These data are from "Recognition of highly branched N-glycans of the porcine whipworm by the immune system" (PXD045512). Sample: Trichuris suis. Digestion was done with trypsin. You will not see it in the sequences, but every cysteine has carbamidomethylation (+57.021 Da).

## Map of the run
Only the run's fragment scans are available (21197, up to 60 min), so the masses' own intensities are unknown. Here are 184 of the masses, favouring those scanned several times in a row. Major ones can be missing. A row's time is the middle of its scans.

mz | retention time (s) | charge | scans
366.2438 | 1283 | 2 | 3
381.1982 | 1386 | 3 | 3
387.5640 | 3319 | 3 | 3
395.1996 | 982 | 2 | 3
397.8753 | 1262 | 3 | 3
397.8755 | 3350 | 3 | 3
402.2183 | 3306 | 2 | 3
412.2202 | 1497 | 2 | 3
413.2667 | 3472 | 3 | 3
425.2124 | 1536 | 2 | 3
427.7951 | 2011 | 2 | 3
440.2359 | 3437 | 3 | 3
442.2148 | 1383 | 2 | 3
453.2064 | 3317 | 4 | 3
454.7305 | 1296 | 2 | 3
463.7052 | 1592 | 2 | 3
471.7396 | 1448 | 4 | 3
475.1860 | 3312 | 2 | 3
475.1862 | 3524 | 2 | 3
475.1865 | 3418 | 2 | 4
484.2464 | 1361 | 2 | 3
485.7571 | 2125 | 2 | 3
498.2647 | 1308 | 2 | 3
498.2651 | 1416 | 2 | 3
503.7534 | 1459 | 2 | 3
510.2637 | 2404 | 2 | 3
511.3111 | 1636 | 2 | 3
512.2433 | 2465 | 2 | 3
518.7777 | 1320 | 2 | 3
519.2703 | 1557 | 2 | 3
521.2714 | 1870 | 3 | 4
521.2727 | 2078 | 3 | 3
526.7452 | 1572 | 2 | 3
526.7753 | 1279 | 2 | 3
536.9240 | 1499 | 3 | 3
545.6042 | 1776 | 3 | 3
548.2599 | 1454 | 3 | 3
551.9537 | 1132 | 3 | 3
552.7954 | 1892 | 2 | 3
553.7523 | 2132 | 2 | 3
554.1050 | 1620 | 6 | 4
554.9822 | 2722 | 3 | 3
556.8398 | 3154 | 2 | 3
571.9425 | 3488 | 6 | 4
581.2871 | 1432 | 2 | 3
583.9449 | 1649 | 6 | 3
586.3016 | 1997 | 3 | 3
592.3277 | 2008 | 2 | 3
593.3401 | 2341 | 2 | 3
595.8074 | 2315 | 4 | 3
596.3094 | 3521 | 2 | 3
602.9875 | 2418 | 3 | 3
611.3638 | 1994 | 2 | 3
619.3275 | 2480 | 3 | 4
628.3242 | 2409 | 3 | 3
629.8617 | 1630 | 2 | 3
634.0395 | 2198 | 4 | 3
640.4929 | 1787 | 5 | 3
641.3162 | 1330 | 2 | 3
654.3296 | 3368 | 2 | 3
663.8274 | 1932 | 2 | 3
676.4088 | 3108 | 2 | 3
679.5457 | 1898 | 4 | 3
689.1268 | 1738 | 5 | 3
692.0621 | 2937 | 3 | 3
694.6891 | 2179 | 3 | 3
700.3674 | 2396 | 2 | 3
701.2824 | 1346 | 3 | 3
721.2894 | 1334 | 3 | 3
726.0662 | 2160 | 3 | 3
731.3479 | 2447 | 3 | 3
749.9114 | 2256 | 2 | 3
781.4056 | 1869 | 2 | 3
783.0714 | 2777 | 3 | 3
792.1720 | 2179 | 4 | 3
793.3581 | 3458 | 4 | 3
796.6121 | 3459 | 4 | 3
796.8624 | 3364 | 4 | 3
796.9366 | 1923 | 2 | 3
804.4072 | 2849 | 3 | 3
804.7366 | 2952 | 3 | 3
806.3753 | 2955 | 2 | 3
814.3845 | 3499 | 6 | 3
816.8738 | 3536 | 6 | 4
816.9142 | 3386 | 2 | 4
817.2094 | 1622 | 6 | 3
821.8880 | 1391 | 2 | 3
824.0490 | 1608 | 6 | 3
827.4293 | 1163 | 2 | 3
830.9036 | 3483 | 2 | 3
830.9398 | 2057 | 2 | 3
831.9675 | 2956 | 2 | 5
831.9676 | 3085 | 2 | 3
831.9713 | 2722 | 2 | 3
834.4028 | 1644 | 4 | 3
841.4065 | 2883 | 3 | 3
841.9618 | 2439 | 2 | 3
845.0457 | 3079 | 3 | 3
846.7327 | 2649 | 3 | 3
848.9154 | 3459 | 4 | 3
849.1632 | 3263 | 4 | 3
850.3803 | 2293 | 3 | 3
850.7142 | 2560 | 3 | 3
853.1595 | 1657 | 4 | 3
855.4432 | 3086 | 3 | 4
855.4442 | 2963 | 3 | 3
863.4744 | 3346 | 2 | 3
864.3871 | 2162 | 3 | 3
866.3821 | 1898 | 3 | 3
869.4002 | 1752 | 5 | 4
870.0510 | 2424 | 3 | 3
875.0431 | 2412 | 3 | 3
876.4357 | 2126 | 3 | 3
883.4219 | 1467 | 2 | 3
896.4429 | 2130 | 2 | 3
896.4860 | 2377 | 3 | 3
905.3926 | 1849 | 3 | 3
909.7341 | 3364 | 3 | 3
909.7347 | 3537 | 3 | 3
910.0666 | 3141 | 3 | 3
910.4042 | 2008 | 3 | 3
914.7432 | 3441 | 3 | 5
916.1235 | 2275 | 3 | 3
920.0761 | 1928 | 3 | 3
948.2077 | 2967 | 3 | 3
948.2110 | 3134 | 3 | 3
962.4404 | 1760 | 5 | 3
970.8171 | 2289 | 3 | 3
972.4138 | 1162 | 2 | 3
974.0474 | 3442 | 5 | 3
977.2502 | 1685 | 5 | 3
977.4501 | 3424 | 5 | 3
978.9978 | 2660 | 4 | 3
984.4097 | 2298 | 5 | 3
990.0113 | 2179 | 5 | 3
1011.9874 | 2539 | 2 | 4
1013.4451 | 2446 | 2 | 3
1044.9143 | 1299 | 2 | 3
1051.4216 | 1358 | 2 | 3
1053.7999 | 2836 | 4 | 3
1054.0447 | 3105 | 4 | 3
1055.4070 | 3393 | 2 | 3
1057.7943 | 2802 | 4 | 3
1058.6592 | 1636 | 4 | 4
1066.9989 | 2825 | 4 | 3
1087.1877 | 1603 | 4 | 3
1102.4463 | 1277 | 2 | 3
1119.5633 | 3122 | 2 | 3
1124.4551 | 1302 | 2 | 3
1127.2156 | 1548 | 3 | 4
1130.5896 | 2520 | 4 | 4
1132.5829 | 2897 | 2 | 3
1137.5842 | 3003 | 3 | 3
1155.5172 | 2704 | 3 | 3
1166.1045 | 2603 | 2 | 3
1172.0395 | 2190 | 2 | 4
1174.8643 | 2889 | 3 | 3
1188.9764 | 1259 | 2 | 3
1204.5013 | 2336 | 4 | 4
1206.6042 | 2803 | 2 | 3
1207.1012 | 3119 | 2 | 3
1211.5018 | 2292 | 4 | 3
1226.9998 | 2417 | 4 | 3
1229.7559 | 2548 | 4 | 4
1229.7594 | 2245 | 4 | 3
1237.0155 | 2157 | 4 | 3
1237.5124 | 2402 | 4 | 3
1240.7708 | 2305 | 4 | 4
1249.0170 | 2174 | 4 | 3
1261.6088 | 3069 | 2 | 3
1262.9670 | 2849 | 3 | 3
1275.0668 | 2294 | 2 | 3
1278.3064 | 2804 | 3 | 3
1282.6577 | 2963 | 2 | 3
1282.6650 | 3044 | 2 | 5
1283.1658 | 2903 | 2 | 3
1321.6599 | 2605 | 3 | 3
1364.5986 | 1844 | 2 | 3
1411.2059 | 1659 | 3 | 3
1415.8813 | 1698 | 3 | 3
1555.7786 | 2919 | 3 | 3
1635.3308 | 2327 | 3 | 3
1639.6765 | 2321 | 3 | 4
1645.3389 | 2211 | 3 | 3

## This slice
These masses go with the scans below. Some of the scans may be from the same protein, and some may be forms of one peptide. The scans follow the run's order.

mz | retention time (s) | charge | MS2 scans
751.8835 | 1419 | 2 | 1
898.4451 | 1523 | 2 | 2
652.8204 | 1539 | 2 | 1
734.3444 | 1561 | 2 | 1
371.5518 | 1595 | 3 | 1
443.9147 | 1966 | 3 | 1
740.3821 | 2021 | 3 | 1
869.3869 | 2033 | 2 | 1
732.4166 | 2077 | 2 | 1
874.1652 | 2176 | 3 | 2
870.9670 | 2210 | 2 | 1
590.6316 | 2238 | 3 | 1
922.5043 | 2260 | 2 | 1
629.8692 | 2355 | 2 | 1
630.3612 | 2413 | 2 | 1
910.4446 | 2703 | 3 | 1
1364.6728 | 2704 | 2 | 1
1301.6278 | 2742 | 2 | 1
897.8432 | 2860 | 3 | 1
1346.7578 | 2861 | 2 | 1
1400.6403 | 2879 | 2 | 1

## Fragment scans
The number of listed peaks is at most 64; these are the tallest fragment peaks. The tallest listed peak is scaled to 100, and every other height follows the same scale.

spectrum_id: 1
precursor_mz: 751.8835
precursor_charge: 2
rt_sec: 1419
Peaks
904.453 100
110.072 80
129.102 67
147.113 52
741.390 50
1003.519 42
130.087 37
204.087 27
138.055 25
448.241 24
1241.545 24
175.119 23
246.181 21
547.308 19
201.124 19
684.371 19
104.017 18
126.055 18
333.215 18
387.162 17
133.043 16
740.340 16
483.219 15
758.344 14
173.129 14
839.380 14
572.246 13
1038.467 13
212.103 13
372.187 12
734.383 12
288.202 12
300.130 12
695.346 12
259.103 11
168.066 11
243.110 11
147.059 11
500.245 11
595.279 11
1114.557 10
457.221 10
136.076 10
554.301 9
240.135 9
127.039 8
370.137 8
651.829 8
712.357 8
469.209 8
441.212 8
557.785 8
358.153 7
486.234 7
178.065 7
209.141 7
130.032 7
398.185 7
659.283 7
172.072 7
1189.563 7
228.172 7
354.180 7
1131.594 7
Leading candidate: LSGNQVYGHVDSVK [99%]
From: Uncharacterized protein (M513_00865, A0A085MLK6)
Interpreted peaks: H immonium = 110.072 | y(1)-H2O+ = 129.102 | y(1)-NH3+ = 130.087 | Y immonium = 136.076 | y(1)+ = 147.113 | int GN = 172.072 | a(2)+ = 173.129 | b(2)+ = 201.124 | y(2)-H2O+ = 228.172 | b(3)-H2O+ = 240.135 | int NQ = 243.110 | y(2)+ = 246.181 | int SGN = 259.103 | int GNQ = 300.130 | y(3)+ = 333.215 | b(4)-H2O+ = 354.180 | int YGH = 358.153 | b(4)+ = 372.187 | int SGNQ = 387.162 | y(4)+ = 448.241 | int VYGH = 457.221 | b(5)-NH3+ = 483.219 | b(5)+ = 500.245 | y(5)+ = 547.308 | y(10)-NH3++ = 557.785 | y(12)++ = 651.829 | y(6)+ = 684.371 | y(13)++ = 695.346 | y(7)+ = 741.390 | y(8)+ = 904.453 | y(9)+ = 1003.519 | y(10)-NH3+ = 1114.557 | y(10)+ = 1131.594

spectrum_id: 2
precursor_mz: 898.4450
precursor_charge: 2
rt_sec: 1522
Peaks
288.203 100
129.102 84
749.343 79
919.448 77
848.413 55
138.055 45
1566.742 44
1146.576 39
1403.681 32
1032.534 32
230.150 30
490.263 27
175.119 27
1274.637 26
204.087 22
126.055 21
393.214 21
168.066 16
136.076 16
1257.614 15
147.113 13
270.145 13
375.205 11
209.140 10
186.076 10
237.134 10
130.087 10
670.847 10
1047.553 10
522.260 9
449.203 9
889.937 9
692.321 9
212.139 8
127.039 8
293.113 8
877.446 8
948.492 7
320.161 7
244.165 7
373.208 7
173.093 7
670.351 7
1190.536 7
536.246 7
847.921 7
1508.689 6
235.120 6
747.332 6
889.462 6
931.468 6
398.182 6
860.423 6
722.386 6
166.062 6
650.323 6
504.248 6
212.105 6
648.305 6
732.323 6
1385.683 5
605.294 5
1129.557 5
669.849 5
Leading candidate: TKYEQNLAVGSDSDLR [99%]
From: Uncharacterized protein (M513_00865, A0A085MLK6)
Interpreted peaks: Y immonium = 136.076 | y(1)+ = 175.119 | b(2)-H2O+ = 212.139 | b(2)+ = 230.150 | y(2)+ = 288.203 | int YE = 293.113 | b(3)-H2O+ = 375.205 | b(3)+ = 393.214 | y(4)+ = 490.263 | b(4)-H2O+ = 504.248 | b(4)+ = 522.260 | y(5)+ = 605.294 | b(5)+ = 650.323 | y(6)+ = 692.321 | y(7)-NH3+ = 732.323 | b(6)-NH3+ = 747.332 | y(7)+ = 749.343 | y(15)++ = 847.921 | y(8)+ = 848.413 | b(7)-NH3+ = 860.423 | b(7)+ = 877.446 | prec-NH3++ = 889.937 | y(9)+ = 919.448 | y(10)+ = 1032.534 | b(9)+ = 1047.553 | y(11)-NH3+ = 1129.557 | y(11)+ = 1146.576 | y(12)-NH3+ = 1257.614 | y(12)+ = 1274.637 | y(13)-H2O+ = 1385.683 | y(13)+ = 1403.681 | b(14)+ = 1508.689 | y(14)+ = 1566.742

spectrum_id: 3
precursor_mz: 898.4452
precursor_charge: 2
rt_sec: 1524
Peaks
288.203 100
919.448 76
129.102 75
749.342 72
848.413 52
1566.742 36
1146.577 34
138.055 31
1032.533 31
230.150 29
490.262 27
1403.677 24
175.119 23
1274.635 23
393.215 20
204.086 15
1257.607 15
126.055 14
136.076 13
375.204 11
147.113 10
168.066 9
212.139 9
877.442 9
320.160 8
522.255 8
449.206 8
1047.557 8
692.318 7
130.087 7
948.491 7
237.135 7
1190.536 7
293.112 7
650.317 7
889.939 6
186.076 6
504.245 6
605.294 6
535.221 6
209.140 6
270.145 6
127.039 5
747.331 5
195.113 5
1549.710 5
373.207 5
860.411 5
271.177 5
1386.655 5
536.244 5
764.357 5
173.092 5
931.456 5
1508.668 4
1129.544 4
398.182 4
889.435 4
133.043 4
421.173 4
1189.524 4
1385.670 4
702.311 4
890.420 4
Same precursor as scan 2 and at about the same time. The peaks in common include that scan's y(7)+, y(8)+, y(9)+, y(10)+, y(11)+, y(12)+, y(13)+ and y(14)+.
Leading candidate: TKYEQNLAVGSDSDLR [99%]
From: Uncharacterized protein (M513_00865, A0A085MLK6)
Interpreted peaks: Y immonium = 136.076 | y(1)+ = 175.119 | b(2)-H2O+ = 212.139 | b(2)+ = 230.150 | y(2)-NH3+ = 271.177 | y(2)+ = 288.203 | int YE = 293.112 | b(3)-H2O+ = 375.204 | b(3)+ = 393.215 | int YEQ = 421.173 | y(4)+ = 490.262 | b(4)-H2O+ = 504.245 | b(4)+ = 522.255 | y(5)+ = 605.294 | b(5)+ = 650.317 | y(6)+ = 692.318 | b(6)-NH3+ = 747.331 | y(7)+ = 749.342 | b(6)+ = 764.357 | y(8)+ = 848.413 | b(7)-NH3+ = 860.411 | b(7)+ = 877.442 | prec-H2O++ = 889.435 | prec-NH3++ = 889.939 | y(9)+ = 919.448 | b(8)-NH3+ = 931.456 | y(10)+ = 1032.533 | b(9)+ = 1047.557 | y(11)-NH3+ = 1129.544 | y(11)+ = 1146.577 | y(12)-NH3+ = 1257.607 | y(12)+ = 1274.635 | y(13)-H2O+ = 1385.670 | y(13)-NH3+ = 1386.655 | y(13)+ = 1403.677 | y(14)-NH3+ = 1549.710 | y(14)+ = 1566.742

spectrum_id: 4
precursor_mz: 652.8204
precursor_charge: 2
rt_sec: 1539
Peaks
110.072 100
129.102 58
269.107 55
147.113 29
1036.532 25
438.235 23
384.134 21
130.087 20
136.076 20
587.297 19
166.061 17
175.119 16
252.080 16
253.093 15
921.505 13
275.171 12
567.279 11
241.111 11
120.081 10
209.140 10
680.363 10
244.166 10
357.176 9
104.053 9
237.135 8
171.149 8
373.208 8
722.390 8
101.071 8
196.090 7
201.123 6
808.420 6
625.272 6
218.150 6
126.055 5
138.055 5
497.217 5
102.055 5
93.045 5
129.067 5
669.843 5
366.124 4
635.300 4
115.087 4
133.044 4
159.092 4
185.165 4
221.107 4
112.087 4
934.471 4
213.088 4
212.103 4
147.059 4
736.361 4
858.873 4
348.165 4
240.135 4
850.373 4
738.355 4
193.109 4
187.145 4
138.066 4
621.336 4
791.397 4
Leading candidate: MHDLQIEYGAK [99%]
From: Nucleosome assembly protein (M513_04994, A0A085MAH1)
Interpreted peaks: Q immonium = 101.071 | E immonium = 102.055 | M immonium = 104.053 | H immonium = 110.072 | int GA = 129.067 | y(1)-H2O+ = 129.102 | y(1)-NH3+ = 130.087 | Y immonium = 136.076 | y(1)+ = 147.113 | y(2)-NH3+ = 201.123 | y(2)+ = 218.150 | a(2)+ = 241.111 | int HD = 253.093 | b(2)+ = 269.107 | y(3)+ = 275.171 | int DLQ = 357.176 | b(3)-H2O+ = 366.124 | b(3)+ = 384.134 | y(4)+ = 438.235 | b(4)+ = 497.217 | y(5)+ = 567.279 | y(10)++ = 587.297 | b(5)+ = 625.272 | y(6)+ = 680.363 | b(6)+ = 738.355 | y(7)-NH3+ = 791.397 | y(7)+ = 808.420 | b(7)-NH3+ = 850.373 | y(8)+ = 921.505 | y(9)+ = 1036.532

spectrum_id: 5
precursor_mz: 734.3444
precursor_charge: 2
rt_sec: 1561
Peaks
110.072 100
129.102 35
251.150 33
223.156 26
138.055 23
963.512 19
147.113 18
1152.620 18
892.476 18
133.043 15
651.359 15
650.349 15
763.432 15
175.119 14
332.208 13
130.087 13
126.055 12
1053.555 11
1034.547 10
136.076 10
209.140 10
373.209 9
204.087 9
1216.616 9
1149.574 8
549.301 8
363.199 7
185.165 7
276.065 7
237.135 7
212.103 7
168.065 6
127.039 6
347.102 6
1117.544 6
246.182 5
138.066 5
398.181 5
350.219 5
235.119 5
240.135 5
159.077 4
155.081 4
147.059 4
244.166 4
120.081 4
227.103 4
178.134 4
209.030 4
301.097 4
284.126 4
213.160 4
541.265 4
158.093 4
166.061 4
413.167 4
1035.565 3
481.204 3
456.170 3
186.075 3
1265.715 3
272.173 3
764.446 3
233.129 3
Leading candidate: GTCDAAELTSVSTR [99%]
From: Uncharacterized protein (M513_00865, A0A085MLK6)
Interpreted peaks: C(cam) immonium = 133.043 | y(1)-NH3+ = 158.093 | b(2)+ = 159.077 | y(1)+ = 175.119 | b(3)-H2O+ = 301.097 | int CDA = 347.102 | y(3)+ = 363.199 | y(5)+ = 549.301 | y(6)+ = 650.349 | y(7)+ = 763.432 | y(8)+ = 892.476 | y(9)+ = 963.512 | y(10)+ = 1034.547 | y(11)+ = 1149.574

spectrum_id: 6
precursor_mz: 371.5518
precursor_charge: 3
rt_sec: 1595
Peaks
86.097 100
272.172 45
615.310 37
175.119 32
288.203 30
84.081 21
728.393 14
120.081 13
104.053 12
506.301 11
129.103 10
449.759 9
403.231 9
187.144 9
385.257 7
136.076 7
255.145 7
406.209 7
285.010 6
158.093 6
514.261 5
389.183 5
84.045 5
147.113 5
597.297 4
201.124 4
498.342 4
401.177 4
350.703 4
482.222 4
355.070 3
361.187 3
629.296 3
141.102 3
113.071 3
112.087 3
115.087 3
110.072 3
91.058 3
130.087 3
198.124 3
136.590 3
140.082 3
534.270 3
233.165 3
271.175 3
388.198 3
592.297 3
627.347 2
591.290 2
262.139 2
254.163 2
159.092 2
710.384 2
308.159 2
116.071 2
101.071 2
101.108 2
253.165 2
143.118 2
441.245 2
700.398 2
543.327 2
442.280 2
Leading candidate: TLREDLIPR [99%]
From: Nucleosome assembly protein (M513_04994, A0A085MAH1)
Interpreted peaks: E-H2O immonium = 84.045 | L/I immonium = 86.097 | R-NH3 immonium = 112.087 | y(2)++ = 136.590 | y(1)-NH3+ = 158.093 | y(1)+ = 175.119 | a(2)+ = 187.144 | y(2)-H2O+ = 254.163 | y(2)-NH3+ = 255.145 | y(2)+ = 272.172 | b(5)++ = 308.159 | y(3)+ = 385.257 | int RED = 401.177 | y(7)-NH3++ = 441.245 | y(7)++ = 449.759 | y(4)+ = 498.342 | y(8)++ = 506.301 | int LRED = 514.261 | b(5)-H2O+ = 597.297 | b(5)+ = 615.310 | a(6)+ = 700.398 | b(6)-H2O+ = 710.384 | b(6)+ = 728.393
Likely interfering peptide: KYNLGMDLR (3+), giving y(2)+ = 288.203 | y(3)+ = 403.231 | b(3)+ = 406.209 | y(4)+ = 534.270 | y(5)+ = 591.290

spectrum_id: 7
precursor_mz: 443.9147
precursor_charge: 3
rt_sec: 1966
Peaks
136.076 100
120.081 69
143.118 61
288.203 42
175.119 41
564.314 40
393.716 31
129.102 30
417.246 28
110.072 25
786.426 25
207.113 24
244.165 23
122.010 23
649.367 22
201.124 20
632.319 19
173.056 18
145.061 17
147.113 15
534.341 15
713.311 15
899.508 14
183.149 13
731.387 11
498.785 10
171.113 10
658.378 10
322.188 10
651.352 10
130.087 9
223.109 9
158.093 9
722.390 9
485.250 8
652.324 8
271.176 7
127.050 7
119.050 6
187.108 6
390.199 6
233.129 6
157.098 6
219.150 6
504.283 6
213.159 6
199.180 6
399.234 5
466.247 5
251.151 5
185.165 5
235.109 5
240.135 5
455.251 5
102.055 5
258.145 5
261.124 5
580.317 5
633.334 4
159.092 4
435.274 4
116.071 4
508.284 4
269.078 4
Leading candidate: GIYPLHDVFIR [99%]
From: 40S ribosomal protein S3a (M513_05806, A0A085NAB9)
Interpreted peaks: H immonium = 110.072 | F immonium = 120.081 | Y immonium = 136.076 | a(2)+ = 143.118 | y(1)-NH3+ = 158.093 | b(2)+ = 171.113 | y(1)+ = 175.119 | int YP-CO = 233.129 | int LH = 251.151 | int YP = 261.124 | y(2)-NH3+ = 271.176 | y(2)+ = 288.203 | y(6)++ = 393.716 | y(3)+ = 435.274 | y(8)++ = 498.785 | y(4)+ = 534.341 | y(9)++ = 580.317 | y(5)+ = 649.367 | y(6)+ = 786.426 | y(7)+ = 899.508

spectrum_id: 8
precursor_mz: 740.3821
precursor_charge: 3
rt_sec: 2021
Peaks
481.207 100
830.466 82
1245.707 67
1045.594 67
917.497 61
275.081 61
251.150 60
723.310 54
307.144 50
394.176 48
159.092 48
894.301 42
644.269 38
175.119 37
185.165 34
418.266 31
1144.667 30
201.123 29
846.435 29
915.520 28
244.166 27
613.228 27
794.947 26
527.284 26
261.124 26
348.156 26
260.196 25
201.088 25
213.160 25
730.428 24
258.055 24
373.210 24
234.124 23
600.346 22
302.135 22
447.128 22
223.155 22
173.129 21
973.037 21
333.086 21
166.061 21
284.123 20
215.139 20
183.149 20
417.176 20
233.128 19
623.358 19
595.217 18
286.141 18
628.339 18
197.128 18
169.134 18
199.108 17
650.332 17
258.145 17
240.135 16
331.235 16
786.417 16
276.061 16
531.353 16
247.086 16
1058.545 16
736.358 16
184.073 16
Leading candidate: NCDGIAETITVKDEAALSALK [99%]
From: Nucleosome assembly protein (M513_04994, A0A085MAH1)
Interpreted peaks: y(4)-NH3++ = 201.123 | a(2)+ = 247.086 | b(2)-NH3+ = 258.055 | y(2)+ = 260.196 | b(2)+ = 275.081 | int AET-H2O = 284.123 | int DGI = 286.141 | int AET = 302.135 | y(3)+ = 331.235 | int CDG = 333.086 | y(4)+ = 418.266 | b(4)+ = 447.128 | y(5)+ = 531.353 | y(12)++ = 623.358 | y(14)++ = 730.428 | y(15)++ = 794.947 | y(16)++ = 830.466 | y(18)++ = 915.520 | y(9)+ = 917.497 | y(19)++ = 973.037 | y(10)+ = 1045.594 | y(11)+ = 1144.667 | y(12)+ = 1245.707

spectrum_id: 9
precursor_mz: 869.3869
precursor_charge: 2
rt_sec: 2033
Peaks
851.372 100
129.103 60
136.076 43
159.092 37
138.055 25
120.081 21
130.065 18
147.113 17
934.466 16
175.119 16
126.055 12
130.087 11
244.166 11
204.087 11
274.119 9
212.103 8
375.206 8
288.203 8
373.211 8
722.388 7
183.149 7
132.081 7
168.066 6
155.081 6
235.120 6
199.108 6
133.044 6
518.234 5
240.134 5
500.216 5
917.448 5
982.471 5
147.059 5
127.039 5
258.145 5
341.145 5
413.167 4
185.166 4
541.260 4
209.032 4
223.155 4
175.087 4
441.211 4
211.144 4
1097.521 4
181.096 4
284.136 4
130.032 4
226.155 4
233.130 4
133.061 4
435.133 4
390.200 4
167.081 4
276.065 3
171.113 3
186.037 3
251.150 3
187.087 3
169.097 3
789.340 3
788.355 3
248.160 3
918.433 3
Leading candidate: not identified

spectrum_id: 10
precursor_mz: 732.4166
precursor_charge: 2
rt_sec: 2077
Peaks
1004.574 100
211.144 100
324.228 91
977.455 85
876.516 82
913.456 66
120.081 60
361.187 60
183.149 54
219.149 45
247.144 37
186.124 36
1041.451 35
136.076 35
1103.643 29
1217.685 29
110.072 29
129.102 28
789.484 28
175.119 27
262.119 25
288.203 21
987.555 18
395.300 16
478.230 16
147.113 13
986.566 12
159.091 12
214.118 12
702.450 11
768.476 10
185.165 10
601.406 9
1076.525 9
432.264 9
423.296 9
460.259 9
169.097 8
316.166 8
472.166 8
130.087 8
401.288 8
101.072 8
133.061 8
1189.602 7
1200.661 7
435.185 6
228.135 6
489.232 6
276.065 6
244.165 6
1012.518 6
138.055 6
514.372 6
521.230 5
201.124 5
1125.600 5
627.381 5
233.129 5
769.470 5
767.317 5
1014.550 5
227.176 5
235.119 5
Leading candidate: VFNVQSSTSLLLR [99%]
From: Uncharacterized protein (M513_00865, A0A085MLK6)
Interpreted peaks: Q immonium = 101.072 | F immonium = 120.081 | y(1)+ = 175.119 | int NV-CO = 186.124 | int SL = 201.124 | int NV = 214.118 | a(2)+ = 219.149 | int LL = 227.176 | int VQ = 228.135 | b(2)+ = 247.144 | int FN = 262.119 | y(2)+ = 288.203 | b(3)+ = 361.187 | y(3)+ = 401.288 | a(4)+ = 432.264 | b(4)+ = 460.259 | y(4)+ = 514.372 | y(5)+ = 601.406 | y(6)+ = 702.450 | y(7)+ = 789.484 | y(8)+ = 876.516 | y(9)-H2O+ = 986.566 | y(9)-NH3+ = 987.555 | y(9)+ = 1004.574 | y(10)+ = 1103.643 | y(11)-NH3+ = 1200.661 | y(11)+ = 1217.685

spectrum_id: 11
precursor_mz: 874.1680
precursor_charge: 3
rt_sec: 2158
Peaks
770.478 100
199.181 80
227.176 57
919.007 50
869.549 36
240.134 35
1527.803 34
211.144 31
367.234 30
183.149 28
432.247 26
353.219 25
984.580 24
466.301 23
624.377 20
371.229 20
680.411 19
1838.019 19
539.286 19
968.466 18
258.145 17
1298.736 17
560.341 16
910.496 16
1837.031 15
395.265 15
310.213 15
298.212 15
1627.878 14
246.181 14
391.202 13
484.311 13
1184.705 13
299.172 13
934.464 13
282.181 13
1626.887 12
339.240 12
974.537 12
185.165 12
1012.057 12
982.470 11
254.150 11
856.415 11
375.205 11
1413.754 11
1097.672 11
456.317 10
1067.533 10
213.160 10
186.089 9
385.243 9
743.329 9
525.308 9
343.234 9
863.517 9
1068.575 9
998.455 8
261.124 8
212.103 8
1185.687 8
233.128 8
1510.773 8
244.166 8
Leading candidate: LIASVIGQPLVNDNSIDVPLKGEVK picked at isotope +2 [75%]; else LIASVIGQ(deam)PLVNDNSIDVPLKGEVK picked at isotope +1 [25%]
From: Uncharacterized protein (M513_00865, A0A085MLK6)
Interpreted peaks for the first candidate: int PL-CO = 183.149 | int VI-CO = 185.165 | int GQ = 186.089 | a(2)+ = 199.181 | int PL = 211.144 | int VI = 213.160 | b(2)+ = 227.176 | int ASV-H2O = 240.134 | y(2)+ = 246.181 | int ASV = 258.145 | b(3)+ = 298.212 | int IGQ = 299.172 | int PLV = 310.213 | int PLK = 339.240 | b(4)-H2O+ = 367.234 | int IASV = 371.229 | b(4)+ = 385.243 | y(4)+ = 432.247 | a(5)+ = 456.317 | b(5)-H2O+ = 466.301 | b(5)+ = 484.311 | int PLKGE = 525.308 | int PLVND = 539.286 | y(5)+ = 560.341 | y(7)+ = 770.478 | y(8)+ = 869.549 | y(17)-NH3++ = 910.496 | y(17)++ = 919.007 | y(18)-NH3++ = 974.537 | y(9)+ = 984.580 | y(10)+ = 1097.672 | y(11)+ = 1184.705 | y(12)+ = 1298.736 | y(13)+ = 1413.754 | y(14)-NH3+ = 1510.773 | y(14)+ = 1527.803 | y(15)+ = 1626.887 | y(15)+ iso1 = 1627.878 | y(17)+ = 1837.031

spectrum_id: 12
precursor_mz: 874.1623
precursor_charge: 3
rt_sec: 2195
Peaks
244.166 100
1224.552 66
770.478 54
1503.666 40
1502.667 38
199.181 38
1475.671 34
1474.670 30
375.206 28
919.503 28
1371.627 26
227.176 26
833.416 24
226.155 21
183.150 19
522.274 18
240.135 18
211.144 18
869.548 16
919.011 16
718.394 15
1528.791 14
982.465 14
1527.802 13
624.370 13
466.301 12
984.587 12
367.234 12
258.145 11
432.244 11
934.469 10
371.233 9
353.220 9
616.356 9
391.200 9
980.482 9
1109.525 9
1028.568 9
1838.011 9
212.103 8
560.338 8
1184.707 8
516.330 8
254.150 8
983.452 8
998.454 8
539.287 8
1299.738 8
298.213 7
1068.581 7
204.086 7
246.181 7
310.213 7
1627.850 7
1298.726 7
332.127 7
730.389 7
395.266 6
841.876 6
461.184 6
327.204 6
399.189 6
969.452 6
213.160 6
Leading candidate: LIASVIGQPLVN(deam)DNSIDVPLKGEVK picked at isotope +1 [65%]; else LIASVIGQPLVNDN(deam)SIDVPLKGEVK picked at isotope +1 [25%]
From: Uncharacterized protein (M513_00865, A0A085MLK6)
Interpreted peaks for the first candidate: a(2)+ = 199.181 | b(2)+ = 227.176 | int ASV-H2O = 240.135 | y(2)+ = 246.181 | int ASV = 258.145 | b(3)+ = 298.213 | int PLV = 310.213 | b(4)-H2O+ = 367.234 | y(4)+ = 432.244 | b(5)-H2O+ = 466.301 | y(5)+ = 560.338 | int PLKGEV = 624.370 | y(7)+ = 770.478 | y(8)+ = 869.548 | y(17)++ = 919.503 | y(9)+ = 984.587 | y(20)++ = 1068.581 | y(11)+ = 1184.707 | y(12)+ = 1298.726 | y(12)+ iso1 = 1299.738 | y(14)+ = 1528.791 | y(15)+ = 1627.850 | y(17)+ = 1838.011

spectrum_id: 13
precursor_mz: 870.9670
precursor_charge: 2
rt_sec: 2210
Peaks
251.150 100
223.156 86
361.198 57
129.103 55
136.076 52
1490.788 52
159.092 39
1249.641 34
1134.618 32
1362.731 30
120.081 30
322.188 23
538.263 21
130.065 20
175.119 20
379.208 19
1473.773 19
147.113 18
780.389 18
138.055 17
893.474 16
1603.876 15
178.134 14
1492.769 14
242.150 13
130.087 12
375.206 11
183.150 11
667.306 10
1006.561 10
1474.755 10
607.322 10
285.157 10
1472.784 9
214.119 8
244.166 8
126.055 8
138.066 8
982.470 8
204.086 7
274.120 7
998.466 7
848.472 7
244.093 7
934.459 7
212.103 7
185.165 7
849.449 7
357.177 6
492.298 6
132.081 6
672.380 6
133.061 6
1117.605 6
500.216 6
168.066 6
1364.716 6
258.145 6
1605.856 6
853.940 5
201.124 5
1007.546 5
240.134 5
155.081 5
Leading candidate: HLQIDQLILESEFR [99%]
From: Nucleosome assembly protein (M513_04994, A0A085MAH1)
Interpreted peaks: F immonium = 120.081 | y(1)+ = 175.119 | a(2)+ = 223.156 | int LQ = 242.150 | int DQ = 244.093 | b(2)+ = 251.150 | y(2)+ = 322.188 | int QID = 357.177 | b(3)-H2O+ = 361.198 | b(3)+ = 379.208 | b(4)+ = 492.298 | y(4)+ = 538.263 | b(5)+ = 607.322 | y(5)+ = 667.306 | y(6)+ = 780.389 | b(7)+ = 848.472 | y(7)+ = 893.474 | y(8)+ = 1006.561 | y(9)+ = 1134.618 | y(10)+ = 1249.641 | y(11)+ = 1362.731 | y(12)-H2O+ = 1472.784 | y(12)-NH3+ = 1473.773 | y(12)+ = 1490.788 | y(13)+ = 1603.876

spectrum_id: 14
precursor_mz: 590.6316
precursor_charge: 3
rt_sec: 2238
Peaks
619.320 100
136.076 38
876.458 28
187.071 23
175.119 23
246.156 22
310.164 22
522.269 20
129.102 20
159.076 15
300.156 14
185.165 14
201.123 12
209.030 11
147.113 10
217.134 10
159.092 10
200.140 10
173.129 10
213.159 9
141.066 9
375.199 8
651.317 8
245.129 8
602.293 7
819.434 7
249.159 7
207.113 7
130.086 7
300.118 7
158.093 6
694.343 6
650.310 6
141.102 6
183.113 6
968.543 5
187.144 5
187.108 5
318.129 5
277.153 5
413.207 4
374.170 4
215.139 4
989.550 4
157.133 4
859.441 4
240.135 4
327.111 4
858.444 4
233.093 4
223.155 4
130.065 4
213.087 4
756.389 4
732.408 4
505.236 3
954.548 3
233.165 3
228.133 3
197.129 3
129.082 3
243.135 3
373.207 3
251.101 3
Leading candidate: GELYSETLGSLPFEAR picked at isotope +1 [99%]
From: Uncharacterized protein (M513_00865, A0A085MLK6)
Interpreted peaks: Y immonium = 136.076 | y(1)-NH3+ = 158.093 | a(2)+ = 159.076 | int SL-CO = 173.129 | y(1)+ = 175.119 | int SL-H2O = 183.113 | b(2)+ = 187.071 | int TL-CO = 187.144 | int TL-H2O = 197.129 | int SL = 201.123 | int TL = 215.139 | int PF-CO = 217.134 | int YS-H2O = 233.093 | int EL = 243.135 | int PF = 245.129 | y(2)+ = 246.156 | int LY-CO = 249.159 | int YS = 251.101 | int LY = 277.153 | int SET-H2O = 300.118 | b(3)+ = 300.156 | y(5)++ = 310.164 | int SET = 318.129 | int PFE = 374.170 | y(3)+ = 375.199 | y(4)-NH3+ = 505.236 | y(4)+ = 522.269 | y(5)-NH3+ = 602.293 | y(5)+ = 619.320 | y(6)+ = 732.408 | y(7)+ = 819.434 | y(8)-H2O+ = 858.444 | y(8)-H2O+ iso1 = 859.441 | y(8)+ = 876.458 | y(9)+ = 989.550

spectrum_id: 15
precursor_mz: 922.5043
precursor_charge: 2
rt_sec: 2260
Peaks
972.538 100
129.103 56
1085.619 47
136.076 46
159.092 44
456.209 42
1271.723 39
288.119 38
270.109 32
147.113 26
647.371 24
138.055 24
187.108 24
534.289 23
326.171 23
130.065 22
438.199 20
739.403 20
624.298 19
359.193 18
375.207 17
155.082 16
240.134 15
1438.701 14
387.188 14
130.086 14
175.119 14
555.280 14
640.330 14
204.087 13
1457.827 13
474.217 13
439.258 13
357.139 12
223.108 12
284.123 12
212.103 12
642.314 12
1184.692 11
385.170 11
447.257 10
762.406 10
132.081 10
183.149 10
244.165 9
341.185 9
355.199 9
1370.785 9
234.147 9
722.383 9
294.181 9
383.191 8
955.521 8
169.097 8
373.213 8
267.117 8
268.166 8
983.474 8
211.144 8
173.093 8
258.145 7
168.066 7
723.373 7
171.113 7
Leading candidate: ATDVSVSVLPLDLSNVSK [99%]
From: Sepiapterin reductase (M513_06311, A0A085M6H4)
Interpreted peaks: y(1)-H2O+ = 129.103 | y(1)-NH3+ = 130.086 | y(1)+ = 147.113 | b(2)-H2O+ = 155.082 | int VS-H2O = 169.097 | b(2)+ = 173.093 | int LP-CO = 183.149 | int VS = 187.108 | int LP = 211.144 | y(2)+ = 234.147 | b(3)-H2O+ = 270.109 | b(3)+ = 288.119 | int PLD = 326.171 | a(4)+ = 359.193 | b(4)+ = 387.188 | int LPLD = 439.258 | y(4)+ = 447.257 | b(5)-H2O+ = 456.209 | b(5)+ = 474.217 | y(5)+ = 534.289 | b(6)-H2O+ = 555.280 | int PLDLSN = 640.330 | b(7)-H2O+ = 642.314 | y(6)+ = 647.371 | y(7)+ = 762.406 | y(9)-NH3+ = 955.521 | y(9)+ = 972.538 | y(10)+ = 1085.619 | y(11)+ = 1184.692 | y(12)+ = 1271.723 | y(13)+ = 1370.785 | y(14)+ = 1457.827

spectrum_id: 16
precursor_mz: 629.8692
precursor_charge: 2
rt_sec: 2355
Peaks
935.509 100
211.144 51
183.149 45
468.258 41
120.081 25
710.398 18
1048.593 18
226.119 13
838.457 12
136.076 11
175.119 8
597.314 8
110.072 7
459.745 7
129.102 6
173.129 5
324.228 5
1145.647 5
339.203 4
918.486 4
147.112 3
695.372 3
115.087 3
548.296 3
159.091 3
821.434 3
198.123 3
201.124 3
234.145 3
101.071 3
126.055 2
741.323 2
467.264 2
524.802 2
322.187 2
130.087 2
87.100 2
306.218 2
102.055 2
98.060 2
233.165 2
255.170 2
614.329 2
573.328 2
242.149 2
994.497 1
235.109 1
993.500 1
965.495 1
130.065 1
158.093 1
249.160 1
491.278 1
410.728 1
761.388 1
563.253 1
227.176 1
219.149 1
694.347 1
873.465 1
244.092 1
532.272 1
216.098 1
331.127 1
Leading candidate: LPLPQLQFFR [99%]
From: Uncharacterized protein (M513_00865, A0A085MLK6)
Interpreted peaks: Q immonium = 101.071 | F immonium = 120.081 | y(1)-NH3+ = 158.093 | y(1)+ = 175.119 | a(2)+ = 183.149 | int PQ-CO = 198.123 | b(2)+ = 211.144 | int PQ = 226.119 | int QL = 242.149 | b(3)-H2O+ = 306.218 | y(2)+ = 322.187 | b(3)+ = 324.228 | int LPQ = 339.203 | y(7)-NH3++ = 459.745 | int PQLQ = 467.264 | y(7)++ = 468.258 | y(8)++ = 524.802 | y(9)++ = 573.328 | y(4)+ = 597.314 | int PQLQF = 614.329 | y(5)+ = 710.398 | y(6)-NH3+ = 821.434 | y(6)+ = 838.457 | y(7)-NH3+ = 918.486 | y(7)+ = 935.509 | y(8)+ = 1048.593 | y(9)+ = 1145.647

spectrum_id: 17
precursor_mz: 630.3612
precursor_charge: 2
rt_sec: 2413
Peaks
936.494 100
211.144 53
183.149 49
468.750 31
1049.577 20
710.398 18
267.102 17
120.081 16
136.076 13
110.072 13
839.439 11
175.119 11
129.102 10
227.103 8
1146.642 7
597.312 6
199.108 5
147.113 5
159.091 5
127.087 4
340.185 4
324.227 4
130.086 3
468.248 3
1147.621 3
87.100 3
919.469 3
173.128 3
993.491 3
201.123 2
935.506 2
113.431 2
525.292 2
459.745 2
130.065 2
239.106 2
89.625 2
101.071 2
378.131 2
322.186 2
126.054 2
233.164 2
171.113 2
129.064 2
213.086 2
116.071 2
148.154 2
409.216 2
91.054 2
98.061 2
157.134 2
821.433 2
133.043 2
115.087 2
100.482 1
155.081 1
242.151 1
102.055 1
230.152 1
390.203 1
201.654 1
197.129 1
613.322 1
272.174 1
Against scan 16, this peptide measures about 0.98 Da heavier. The peaks in common include scan 16's b(2)+, b(3)+, y(1)+, y(2)+, y(4)+ and y(5)+. Moved by the same mass, divided by the ion's charge: scan 16's y(6)+ to 839.439, y(7)+ to 936.494, y(7)++ to 468.750, y(8)+ to 1049.577, y(8)++ to 525.292.
Leading candidate: LPLPQ(deam)LQFFR [99%]
From: Uncharacterized protein (M513_00865, A0A085MLK6)
Interpreted peaks: Q immonium = 101.071 | F immonium = 120.081 | y(1)+ = 175.119 | a(2)+ = 183.149 | int PQ(deam)-CO = 199.108 | b(2)+ = 211.144 | int PQ(deam) = 227.103 | int LQ = 242.151 | y(2)+ = 322.186 | b(3)+ = 324.227 | int LPQ(deam) = 340.185 | int PQ(deam)LQ = 468.248 | y(7)++ = 468.750 | y(8)++ = 525.292 | y(4)+ = 597.312 | y(5)+ = 710.398 | y(6)+ = 839.439 | y(7)-NH3+ = 919.469 | y(7)+ = 936.494 | y(8)+ = 1049.577

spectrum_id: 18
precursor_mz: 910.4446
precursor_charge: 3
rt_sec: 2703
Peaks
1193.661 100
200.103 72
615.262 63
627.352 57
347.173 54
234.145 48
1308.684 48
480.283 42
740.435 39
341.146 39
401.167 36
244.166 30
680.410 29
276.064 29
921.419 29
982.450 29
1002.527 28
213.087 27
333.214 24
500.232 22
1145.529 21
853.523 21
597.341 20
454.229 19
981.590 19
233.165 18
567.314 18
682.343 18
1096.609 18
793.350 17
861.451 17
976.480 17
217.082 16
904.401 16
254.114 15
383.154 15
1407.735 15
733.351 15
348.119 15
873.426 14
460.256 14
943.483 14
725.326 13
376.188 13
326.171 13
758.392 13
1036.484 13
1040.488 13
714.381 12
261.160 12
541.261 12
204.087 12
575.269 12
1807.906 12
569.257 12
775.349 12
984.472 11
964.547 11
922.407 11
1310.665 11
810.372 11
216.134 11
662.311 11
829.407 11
Leading candidate: AQFIDSMQPSSEVDPDQLLFFVSK picked at isotope +1 [98%]
From: Uncharacterized protein (M513_00865, A0A085MLK6)
Interpreted peaks: b(2)+ = 200.103 | int DP = 213.087 | y(2)-H2O+ = 216.134 | int SE = 217.082 | int FI-CO = 233.165 | y(2)+ = 234.145 | int FI = 261.160 | y(3)+ = 333.214 | int PDQ = 341.146 | b(3)+ = 347.173 | int FID = 376.188 | int PSSE = 401.167 | int PDQL = 454.229 | b(4)+ = 460.256 | y(4)+ = 480.283 | int PDQLL = 567.314 | y(10)++ = 597.341 | int PSSEVD = 615.262 | y(5)+ = 627.352 | b(6)+ = 662.311 | int PDQLLF = 714.381 | y(6)+ = 740.435 | b(7)-H2O+ = 775.349 | b(7)+ = 793.350 | y(7)+ = 853.523 | b(8)-NH3+ = 904.401 | b(8)+ = 921.419 | y(8)-NH3+ = 964.547 | y(8)+ = 981.590 | y(9)+ = 1096.609 | y(10)+ = 1193.661 | y(11)+ = 1308.684 | y(16)+ = 1807.906

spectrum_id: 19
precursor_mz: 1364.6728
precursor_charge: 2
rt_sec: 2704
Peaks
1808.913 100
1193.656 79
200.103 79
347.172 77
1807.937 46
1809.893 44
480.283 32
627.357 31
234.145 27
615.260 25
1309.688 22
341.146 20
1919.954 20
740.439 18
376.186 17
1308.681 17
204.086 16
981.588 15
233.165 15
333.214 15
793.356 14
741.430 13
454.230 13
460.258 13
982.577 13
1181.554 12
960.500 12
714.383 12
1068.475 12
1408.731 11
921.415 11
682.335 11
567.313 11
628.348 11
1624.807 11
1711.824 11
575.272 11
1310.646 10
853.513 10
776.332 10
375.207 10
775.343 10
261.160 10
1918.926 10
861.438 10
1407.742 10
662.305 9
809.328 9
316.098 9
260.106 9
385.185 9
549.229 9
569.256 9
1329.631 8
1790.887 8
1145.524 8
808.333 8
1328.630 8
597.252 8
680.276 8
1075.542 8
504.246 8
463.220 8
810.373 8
Leading candidate: AQFIDSMQPSSEVDPDQLLFFVSK [90%]
From: Uncharacterized protein (M513_00865, A0A085MLK6)
Interpreted peaks: b(2)+ = 200.103 | int FI-CO = 233.165 | y(2)+ = 234.145 | int MQ = 260.106 | int FI = 261.160 | y(3)+ = 333.214 | int PDQ = 341.146 | b(3)+ = 347.172 | int FID = 376.186 | int PDQL = 454.230 | b(4)+ = 460.258 | int FIDS = 463.220 | y(4)+ = 480.283 | int QFID = 504.246 | int PDQLL = 567.313 | b(5)+ = 575.272 | int PSSEVD = 615.260 | y(5)+ = 627.357 | b(6)+ = 662.305 | int PDQLLF = 714.383 | y(6)+ = 740.439 | b(7)-H2O+ = 775.343 | b(7)-NH3+ = 776.332 | b(7)+ = 793.356 | y(7)+ = 853.513 | b(8)+ = 921.415 | y(8)+ = 981.588 | y(10)+ = 1193.656 | y(11)+ = 1308.681 | y(11)+ iso1 = 1309.688 | y(12)+ = 1407.742 | y(16)-NH3+ = 1790.887 | y(16)+ = 1807.937 | y(17)-NH3+ = 1918.926

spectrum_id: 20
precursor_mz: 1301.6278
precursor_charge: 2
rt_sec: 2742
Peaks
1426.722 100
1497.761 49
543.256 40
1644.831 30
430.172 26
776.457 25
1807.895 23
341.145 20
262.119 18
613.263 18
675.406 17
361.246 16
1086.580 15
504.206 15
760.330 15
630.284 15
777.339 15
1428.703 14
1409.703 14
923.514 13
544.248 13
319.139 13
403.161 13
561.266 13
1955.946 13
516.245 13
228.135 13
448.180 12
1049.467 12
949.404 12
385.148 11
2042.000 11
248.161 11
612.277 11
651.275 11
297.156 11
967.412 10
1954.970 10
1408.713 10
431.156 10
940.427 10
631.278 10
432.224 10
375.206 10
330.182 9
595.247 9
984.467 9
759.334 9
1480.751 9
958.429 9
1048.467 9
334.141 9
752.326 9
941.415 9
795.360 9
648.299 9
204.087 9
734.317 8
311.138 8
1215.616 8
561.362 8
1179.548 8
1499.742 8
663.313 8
Leading candidate: EGFNLSFYFAPNEYFTNTVLTK [99%]
From: Nucleosome assembly protein (M513_04994, A0A085MAH1)
Interpreted peaks: int NL = 228.135 | y(2)+ = 248.161 | int FN = 262.119 | int FY = 311.138 | int GFN = 319.139 | b(3)+ = 334.141 | int PNE = 341.145 | y(3)+ = 361.246 | int FNL = 375.206 | b(4)-H2O+ = 430.172 | b(4)-NH3+ = 431.156 | int GFNL = 432.224 | b(4)+ = 448.180 | int PNEY = 504.206 | b(5)-H2O+ = 543.256 | b(5)-NH3+ = 544.248 | b(5)+ = 561.266 | y(5)+ = 561.362 | b(6)-H2O+ = 630.284 | b(6)-NH3+ = 631.278 | b(6)+ = 648.299 | int PNEYF = 651.275 | y(6)+ = 675.406 | int PNEYFT = 752.326 | y(7)+ = 776.457 | b(7)+ = 795.360 | y(8)+ = 923.514 | b(8)-H2O+ = 940.427 | b(8)-NH3+ = 941.415 | b(8)+ = 958.429 | y(9)+ = 1086.580 | y(10)+ = 1215.616 | y(12)-H2O+ = 1408.713 | y(12)-NH3+ = 1409.703 | y(12)+ = 1426.722 | y(13)-NH3+ = 1480.751 | y(13)+ = 1497.761 | y(14)+ = 1644.831 | y(15)+ = 1807.895 | y(16)+ = 1954.970 | y(17)+ = 2042.000

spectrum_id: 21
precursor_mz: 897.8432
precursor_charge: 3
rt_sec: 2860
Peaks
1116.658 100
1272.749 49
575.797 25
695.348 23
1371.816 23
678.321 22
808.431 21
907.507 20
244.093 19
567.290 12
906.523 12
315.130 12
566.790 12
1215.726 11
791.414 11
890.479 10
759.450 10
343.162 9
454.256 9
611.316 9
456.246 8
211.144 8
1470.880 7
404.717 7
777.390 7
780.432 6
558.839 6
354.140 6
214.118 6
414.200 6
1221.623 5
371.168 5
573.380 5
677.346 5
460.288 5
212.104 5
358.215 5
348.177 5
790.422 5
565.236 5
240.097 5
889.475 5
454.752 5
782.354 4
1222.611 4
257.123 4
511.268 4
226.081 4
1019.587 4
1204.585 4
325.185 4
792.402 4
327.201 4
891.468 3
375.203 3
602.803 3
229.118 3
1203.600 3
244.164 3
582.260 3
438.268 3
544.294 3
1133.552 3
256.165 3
Leading candidate: QQNPNIIVNEAVVGVPLFWLTALR [90%]
From: Nucleosome assembly protein (M513_04994, A0A085MAH1)
Interpreted peaks: int PL = 211.144 | int NP = 212.104 | int VN = 214.118 | int NE-H2O = 226.081 | b(2)-NH3+ = 240.097 | int NE = 244.093 | int VVG = 256.165 | b(2)+ = 257.123 | int NEA = 315.130 | int PNI = 325.185 | int IVN = 327.201 | int VNE = 343.162 | b(3)-NH3+ = 354.140 | int PLF = 358.215 | b(3)+ = 371.168 | int VNEA = 414.200 | int PNII = 438.268 | int IVNE = 456.246 | y(4)+ = 460.288 | int PLFW = 544.294 | y(9)++ = 558.839 | b(5)-NH3+ = 565.236 | y(5)+ = 573.380 | b(5)+ = 582.260 | b(6)-H2O+ = 677.346 | b(6)-NH3+ = 678.321 | b(6)+ = 695.348 | y(6)+ = 759.450 | a(7)+ = 780.432 | b(7)-H2O+ = 790.422 | b(7)-NH3+ = 791.414 | b(7)+ = 808.431 | b(8)-NH3+ = 890.479 | y(7)+ = 906.523 | b(8)+ = 907.507 | y(9)+ = 1116.658 | b(10)-NH3+ = 1133.552 | b(11)-H2O+ = 1203.600 | b(11)-NH3+ = 1204.585 | y(10)+ = 1215.726 | b(11)+ = 1221.623 | y(11)+ = 1272.749 | y(12)+ = 1371.816 | y(13)+ = 1470.880

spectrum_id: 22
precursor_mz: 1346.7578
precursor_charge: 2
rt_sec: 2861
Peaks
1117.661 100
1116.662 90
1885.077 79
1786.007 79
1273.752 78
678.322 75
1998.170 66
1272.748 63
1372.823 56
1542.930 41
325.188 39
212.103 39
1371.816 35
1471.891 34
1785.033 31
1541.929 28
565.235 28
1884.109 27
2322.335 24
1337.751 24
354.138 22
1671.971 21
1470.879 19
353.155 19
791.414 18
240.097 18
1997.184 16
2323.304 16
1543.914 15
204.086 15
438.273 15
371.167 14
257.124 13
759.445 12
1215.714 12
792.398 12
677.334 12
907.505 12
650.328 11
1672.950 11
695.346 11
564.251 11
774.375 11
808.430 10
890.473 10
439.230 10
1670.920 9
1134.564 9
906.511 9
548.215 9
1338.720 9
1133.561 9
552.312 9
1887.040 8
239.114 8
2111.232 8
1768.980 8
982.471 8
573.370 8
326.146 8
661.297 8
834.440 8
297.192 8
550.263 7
Against scan 21, this peptide measures about 0.99 Da heavier. Shared peaks include scan 21's y(5)+, y(6)+, y(7)+, y(9)+, y(10)+, y(11)+, y(12)+ and y(13)+.
Leading candidate: QQNPNIIVN(deam)EAVVGVPLFWLTALR [90%]
From: Nucleosome assembly protein (M513_04994, A0A085MAH1)
Interpreted peaks: int NP = 212.103 | b(2)-H2O+ = 239.114 | b(2)-NH3+ = 240.097 | b(2)+ = 257.124 | int PNI = 325.188 | int NPN = 326.146 | b(3)-H2O+ = 353.155 | b(3)-NH3+ = 354.138 | b(3)+ = 371.167 | int PNII = 438.273 | int NPNI = 439.230 | b(5)-H2O+ = 564.251 | b(5)-NH3+ = 565.235 | y(5)+ = 573.370 | b(6)-H2O+ = 677.334 | b(6)-NH3+ = 678.322 | b(6)+ = 695.346 | y(6)+ = 759.445 | b(7)-NH3+ = 791.414 | b(7)+ = 808.430 | b(8)-NH3+ = 890.473 | y(7)+ = 906.511 | b(8)+ = 907.505 | y(9)+ = 1116.662 | y(9)+ iso1 = 1117.661 | b(10)-H2O+ = 1133.561 | b(10)-NH3+ = 1134.564 | y(10)+ = 1215.714 | y(11)+ = 1272.748 | y(11)+ iso1 = 1273.752 | prec-H2O++ = 1337.751 | y(12)+ = 1371.816 | y(12)+ iso1 = 1372.823 | y(13)+ = 1470.879 | y(14)+ = 1541.929 | y(14)+ iso1 = 1542.930 | b(17)-H2O+ = 1768.980 | y(16)+ = 1786.007 | y(17)+ = 1885.077 | y(18)+ = 1998.170 | y(19)+ = 2111.232 | y(21)+ = 2322.335

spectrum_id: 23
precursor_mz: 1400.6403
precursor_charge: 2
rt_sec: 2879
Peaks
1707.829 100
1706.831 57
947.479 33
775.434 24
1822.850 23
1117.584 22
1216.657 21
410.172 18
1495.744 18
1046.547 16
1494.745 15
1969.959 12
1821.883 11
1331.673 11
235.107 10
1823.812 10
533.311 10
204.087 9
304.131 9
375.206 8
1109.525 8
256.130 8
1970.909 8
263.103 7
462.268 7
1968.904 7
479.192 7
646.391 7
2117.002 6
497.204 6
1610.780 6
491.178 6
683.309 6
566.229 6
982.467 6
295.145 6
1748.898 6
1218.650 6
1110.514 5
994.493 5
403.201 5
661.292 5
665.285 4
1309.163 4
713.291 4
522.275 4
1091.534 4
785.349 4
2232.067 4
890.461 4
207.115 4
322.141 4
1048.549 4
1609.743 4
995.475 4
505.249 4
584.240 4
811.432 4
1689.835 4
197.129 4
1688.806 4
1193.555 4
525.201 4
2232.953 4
Leading candidate: VSSFFDFFDPDYDVAVGDEIASTVR picked at isotope +2 [99%]
From: Nucleosome assembly protein (M513_04994, A0A085MAH1)
Interpreted peaks: int SF-CO = 207.115 | int SF = 235.107 | b(3)-H2O+ = 256.130 | int FD = 263.103 | int FF = 295.145 | int SSF-H2O = 304.131 | int SSF = 322.141 | b(4)-H2O+ = 403.201 | int FFD = 410.172 | y(4)+ = 462.268 | int DPDY = 491.178 | int SFFD = 497.204 | int DFFD = 525.201 | y(5)+ = 533.311 | y(6)+ = 646.391 | b(6)-H2O+ = 665.285 | b(6)+ = 683.309 | y(7)+ = 775.434 | y(8)+ = 890.461 | y(9)+ = 947.479 | y(10)+ = 1046.547 | y(11)+ = 1117.584 | y(12)+ = 1216.657 | y(13)+ = 1331.673 | y(14)+ = 1494.745 | y(14)+ iso1 = 1495.744 | y(15)+ = 1609.743 | y(16)-H2O+ = 1688.806 | y(16)+ = 1706.831 | y(16)+ iso1 = 1707.829 | y(17)+ = 1821.883 | y(18)+ = 1968.904

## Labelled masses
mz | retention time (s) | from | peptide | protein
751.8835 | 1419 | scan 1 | LSGNQVYGHVDSVK | Uncharacterized protein (A0A085MLK6)
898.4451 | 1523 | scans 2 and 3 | TKYEQNLAVGSDSDLR | Uncharacterized protein (A0A085MLK6)
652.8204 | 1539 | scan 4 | MHDLQIEYGAK | Nucleosome assembly protein (A0A085MAH1)
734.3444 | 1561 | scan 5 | GTCDAAELTSVSTR | Uncharacterized protein (A0A085MLK6)
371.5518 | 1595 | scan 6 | TLREDLIPR | Nucleosome assembly protein (A0A085MAH1)
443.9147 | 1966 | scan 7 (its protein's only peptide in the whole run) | GIYPLHDVFIR | 40S ribosomal protein S3a (A0A085NAB9) (rests on one peptide)
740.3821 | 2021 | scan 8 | NCDGIAETITVKDEAALSALK | Nucleosome assembly protein (A0A085MAH1)
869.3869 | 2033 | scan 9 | not assigned | -
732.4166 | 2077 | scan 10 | VFNVQSSTSLLLR | Uncharacterized protein (A0A085MLK6)
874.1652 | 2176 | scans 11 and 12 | LIASVIGQPLVNDNSIDVPLKGEVK picked at isotope +2 (uncertain) | Uncharacterized protein (A0A085MLK6)
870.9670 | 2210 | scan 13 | HLQIDQLILESEFR | Nucleosome assembly protein (A0A085MAH1)
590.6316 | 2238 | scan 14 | GELYSETLGSLPFEAR picked at isotope +1 | Uncharacterized protein (A0A085MLK6)
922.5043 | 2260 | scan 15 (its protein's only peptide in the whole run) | ATDVSVSVLPLDLSNVSK | Sepiapterin reductase (A0A085M6H4) (rests on one peptide)
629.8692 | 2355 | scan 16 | LPLPQLQFFR | Uncharacterized protein (A0A085MLK6)
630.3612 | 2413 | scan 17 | LPLPQ(deam)LQFFR | Uncharacterized protein (A0A085MLK6)
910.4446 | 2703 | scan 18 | AQFIDSMQPSSEVDPDQLLFFVSK picked at isotope +1 | Uncharacterized protein (A0A085MLK6)
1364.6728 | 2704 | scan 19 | AQFIDSMQPSSEVDPDQLLFFVSK | Uncharacterized protein (A0A085MLK6)
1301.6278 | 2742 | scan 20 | EGFNLSFYFAPNEYFTNTVLTK | Nucleosome assembly protein (A0A085MAH1)
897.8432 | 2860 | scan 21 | QQNPNIIVNEAVVGVPLFWLTALR | Nucleosome assembly protein (A0A085MAH1)
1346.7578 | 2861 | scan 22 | QQNPNIIVN(deam)EAVVGVPLFWLTALR | Nucleosome assembly protein (A0A085MAH1)
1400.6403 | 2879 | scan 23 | VSSFFDFFDPDYDVAVGDEIASTVR picked at isotope +2 | Nucleosome assembly protein (A0A085MAH1)

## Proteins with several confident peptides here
- Scans 1, 2, 3, 5, 10, 11, 12, 14, 16, 17, 18 and 19: 8 peptides of Uncharacterized protein (M513_00865, A0A085MLK6). These scans cover residues 517-530, 539-551, 620-660, 744-759, 766-803 and 818-827 of its 849 residues.
- Scans 4, 6, 8, 13, 20, 21, 22 and 23: 7 peptides of Nucleosome assembly protein (M513_04994, A0A085MAH1). These scans cover residues 50-63, 66-76, 120-164, 173-194, 290-298 and 554-578 of its 1069 residues.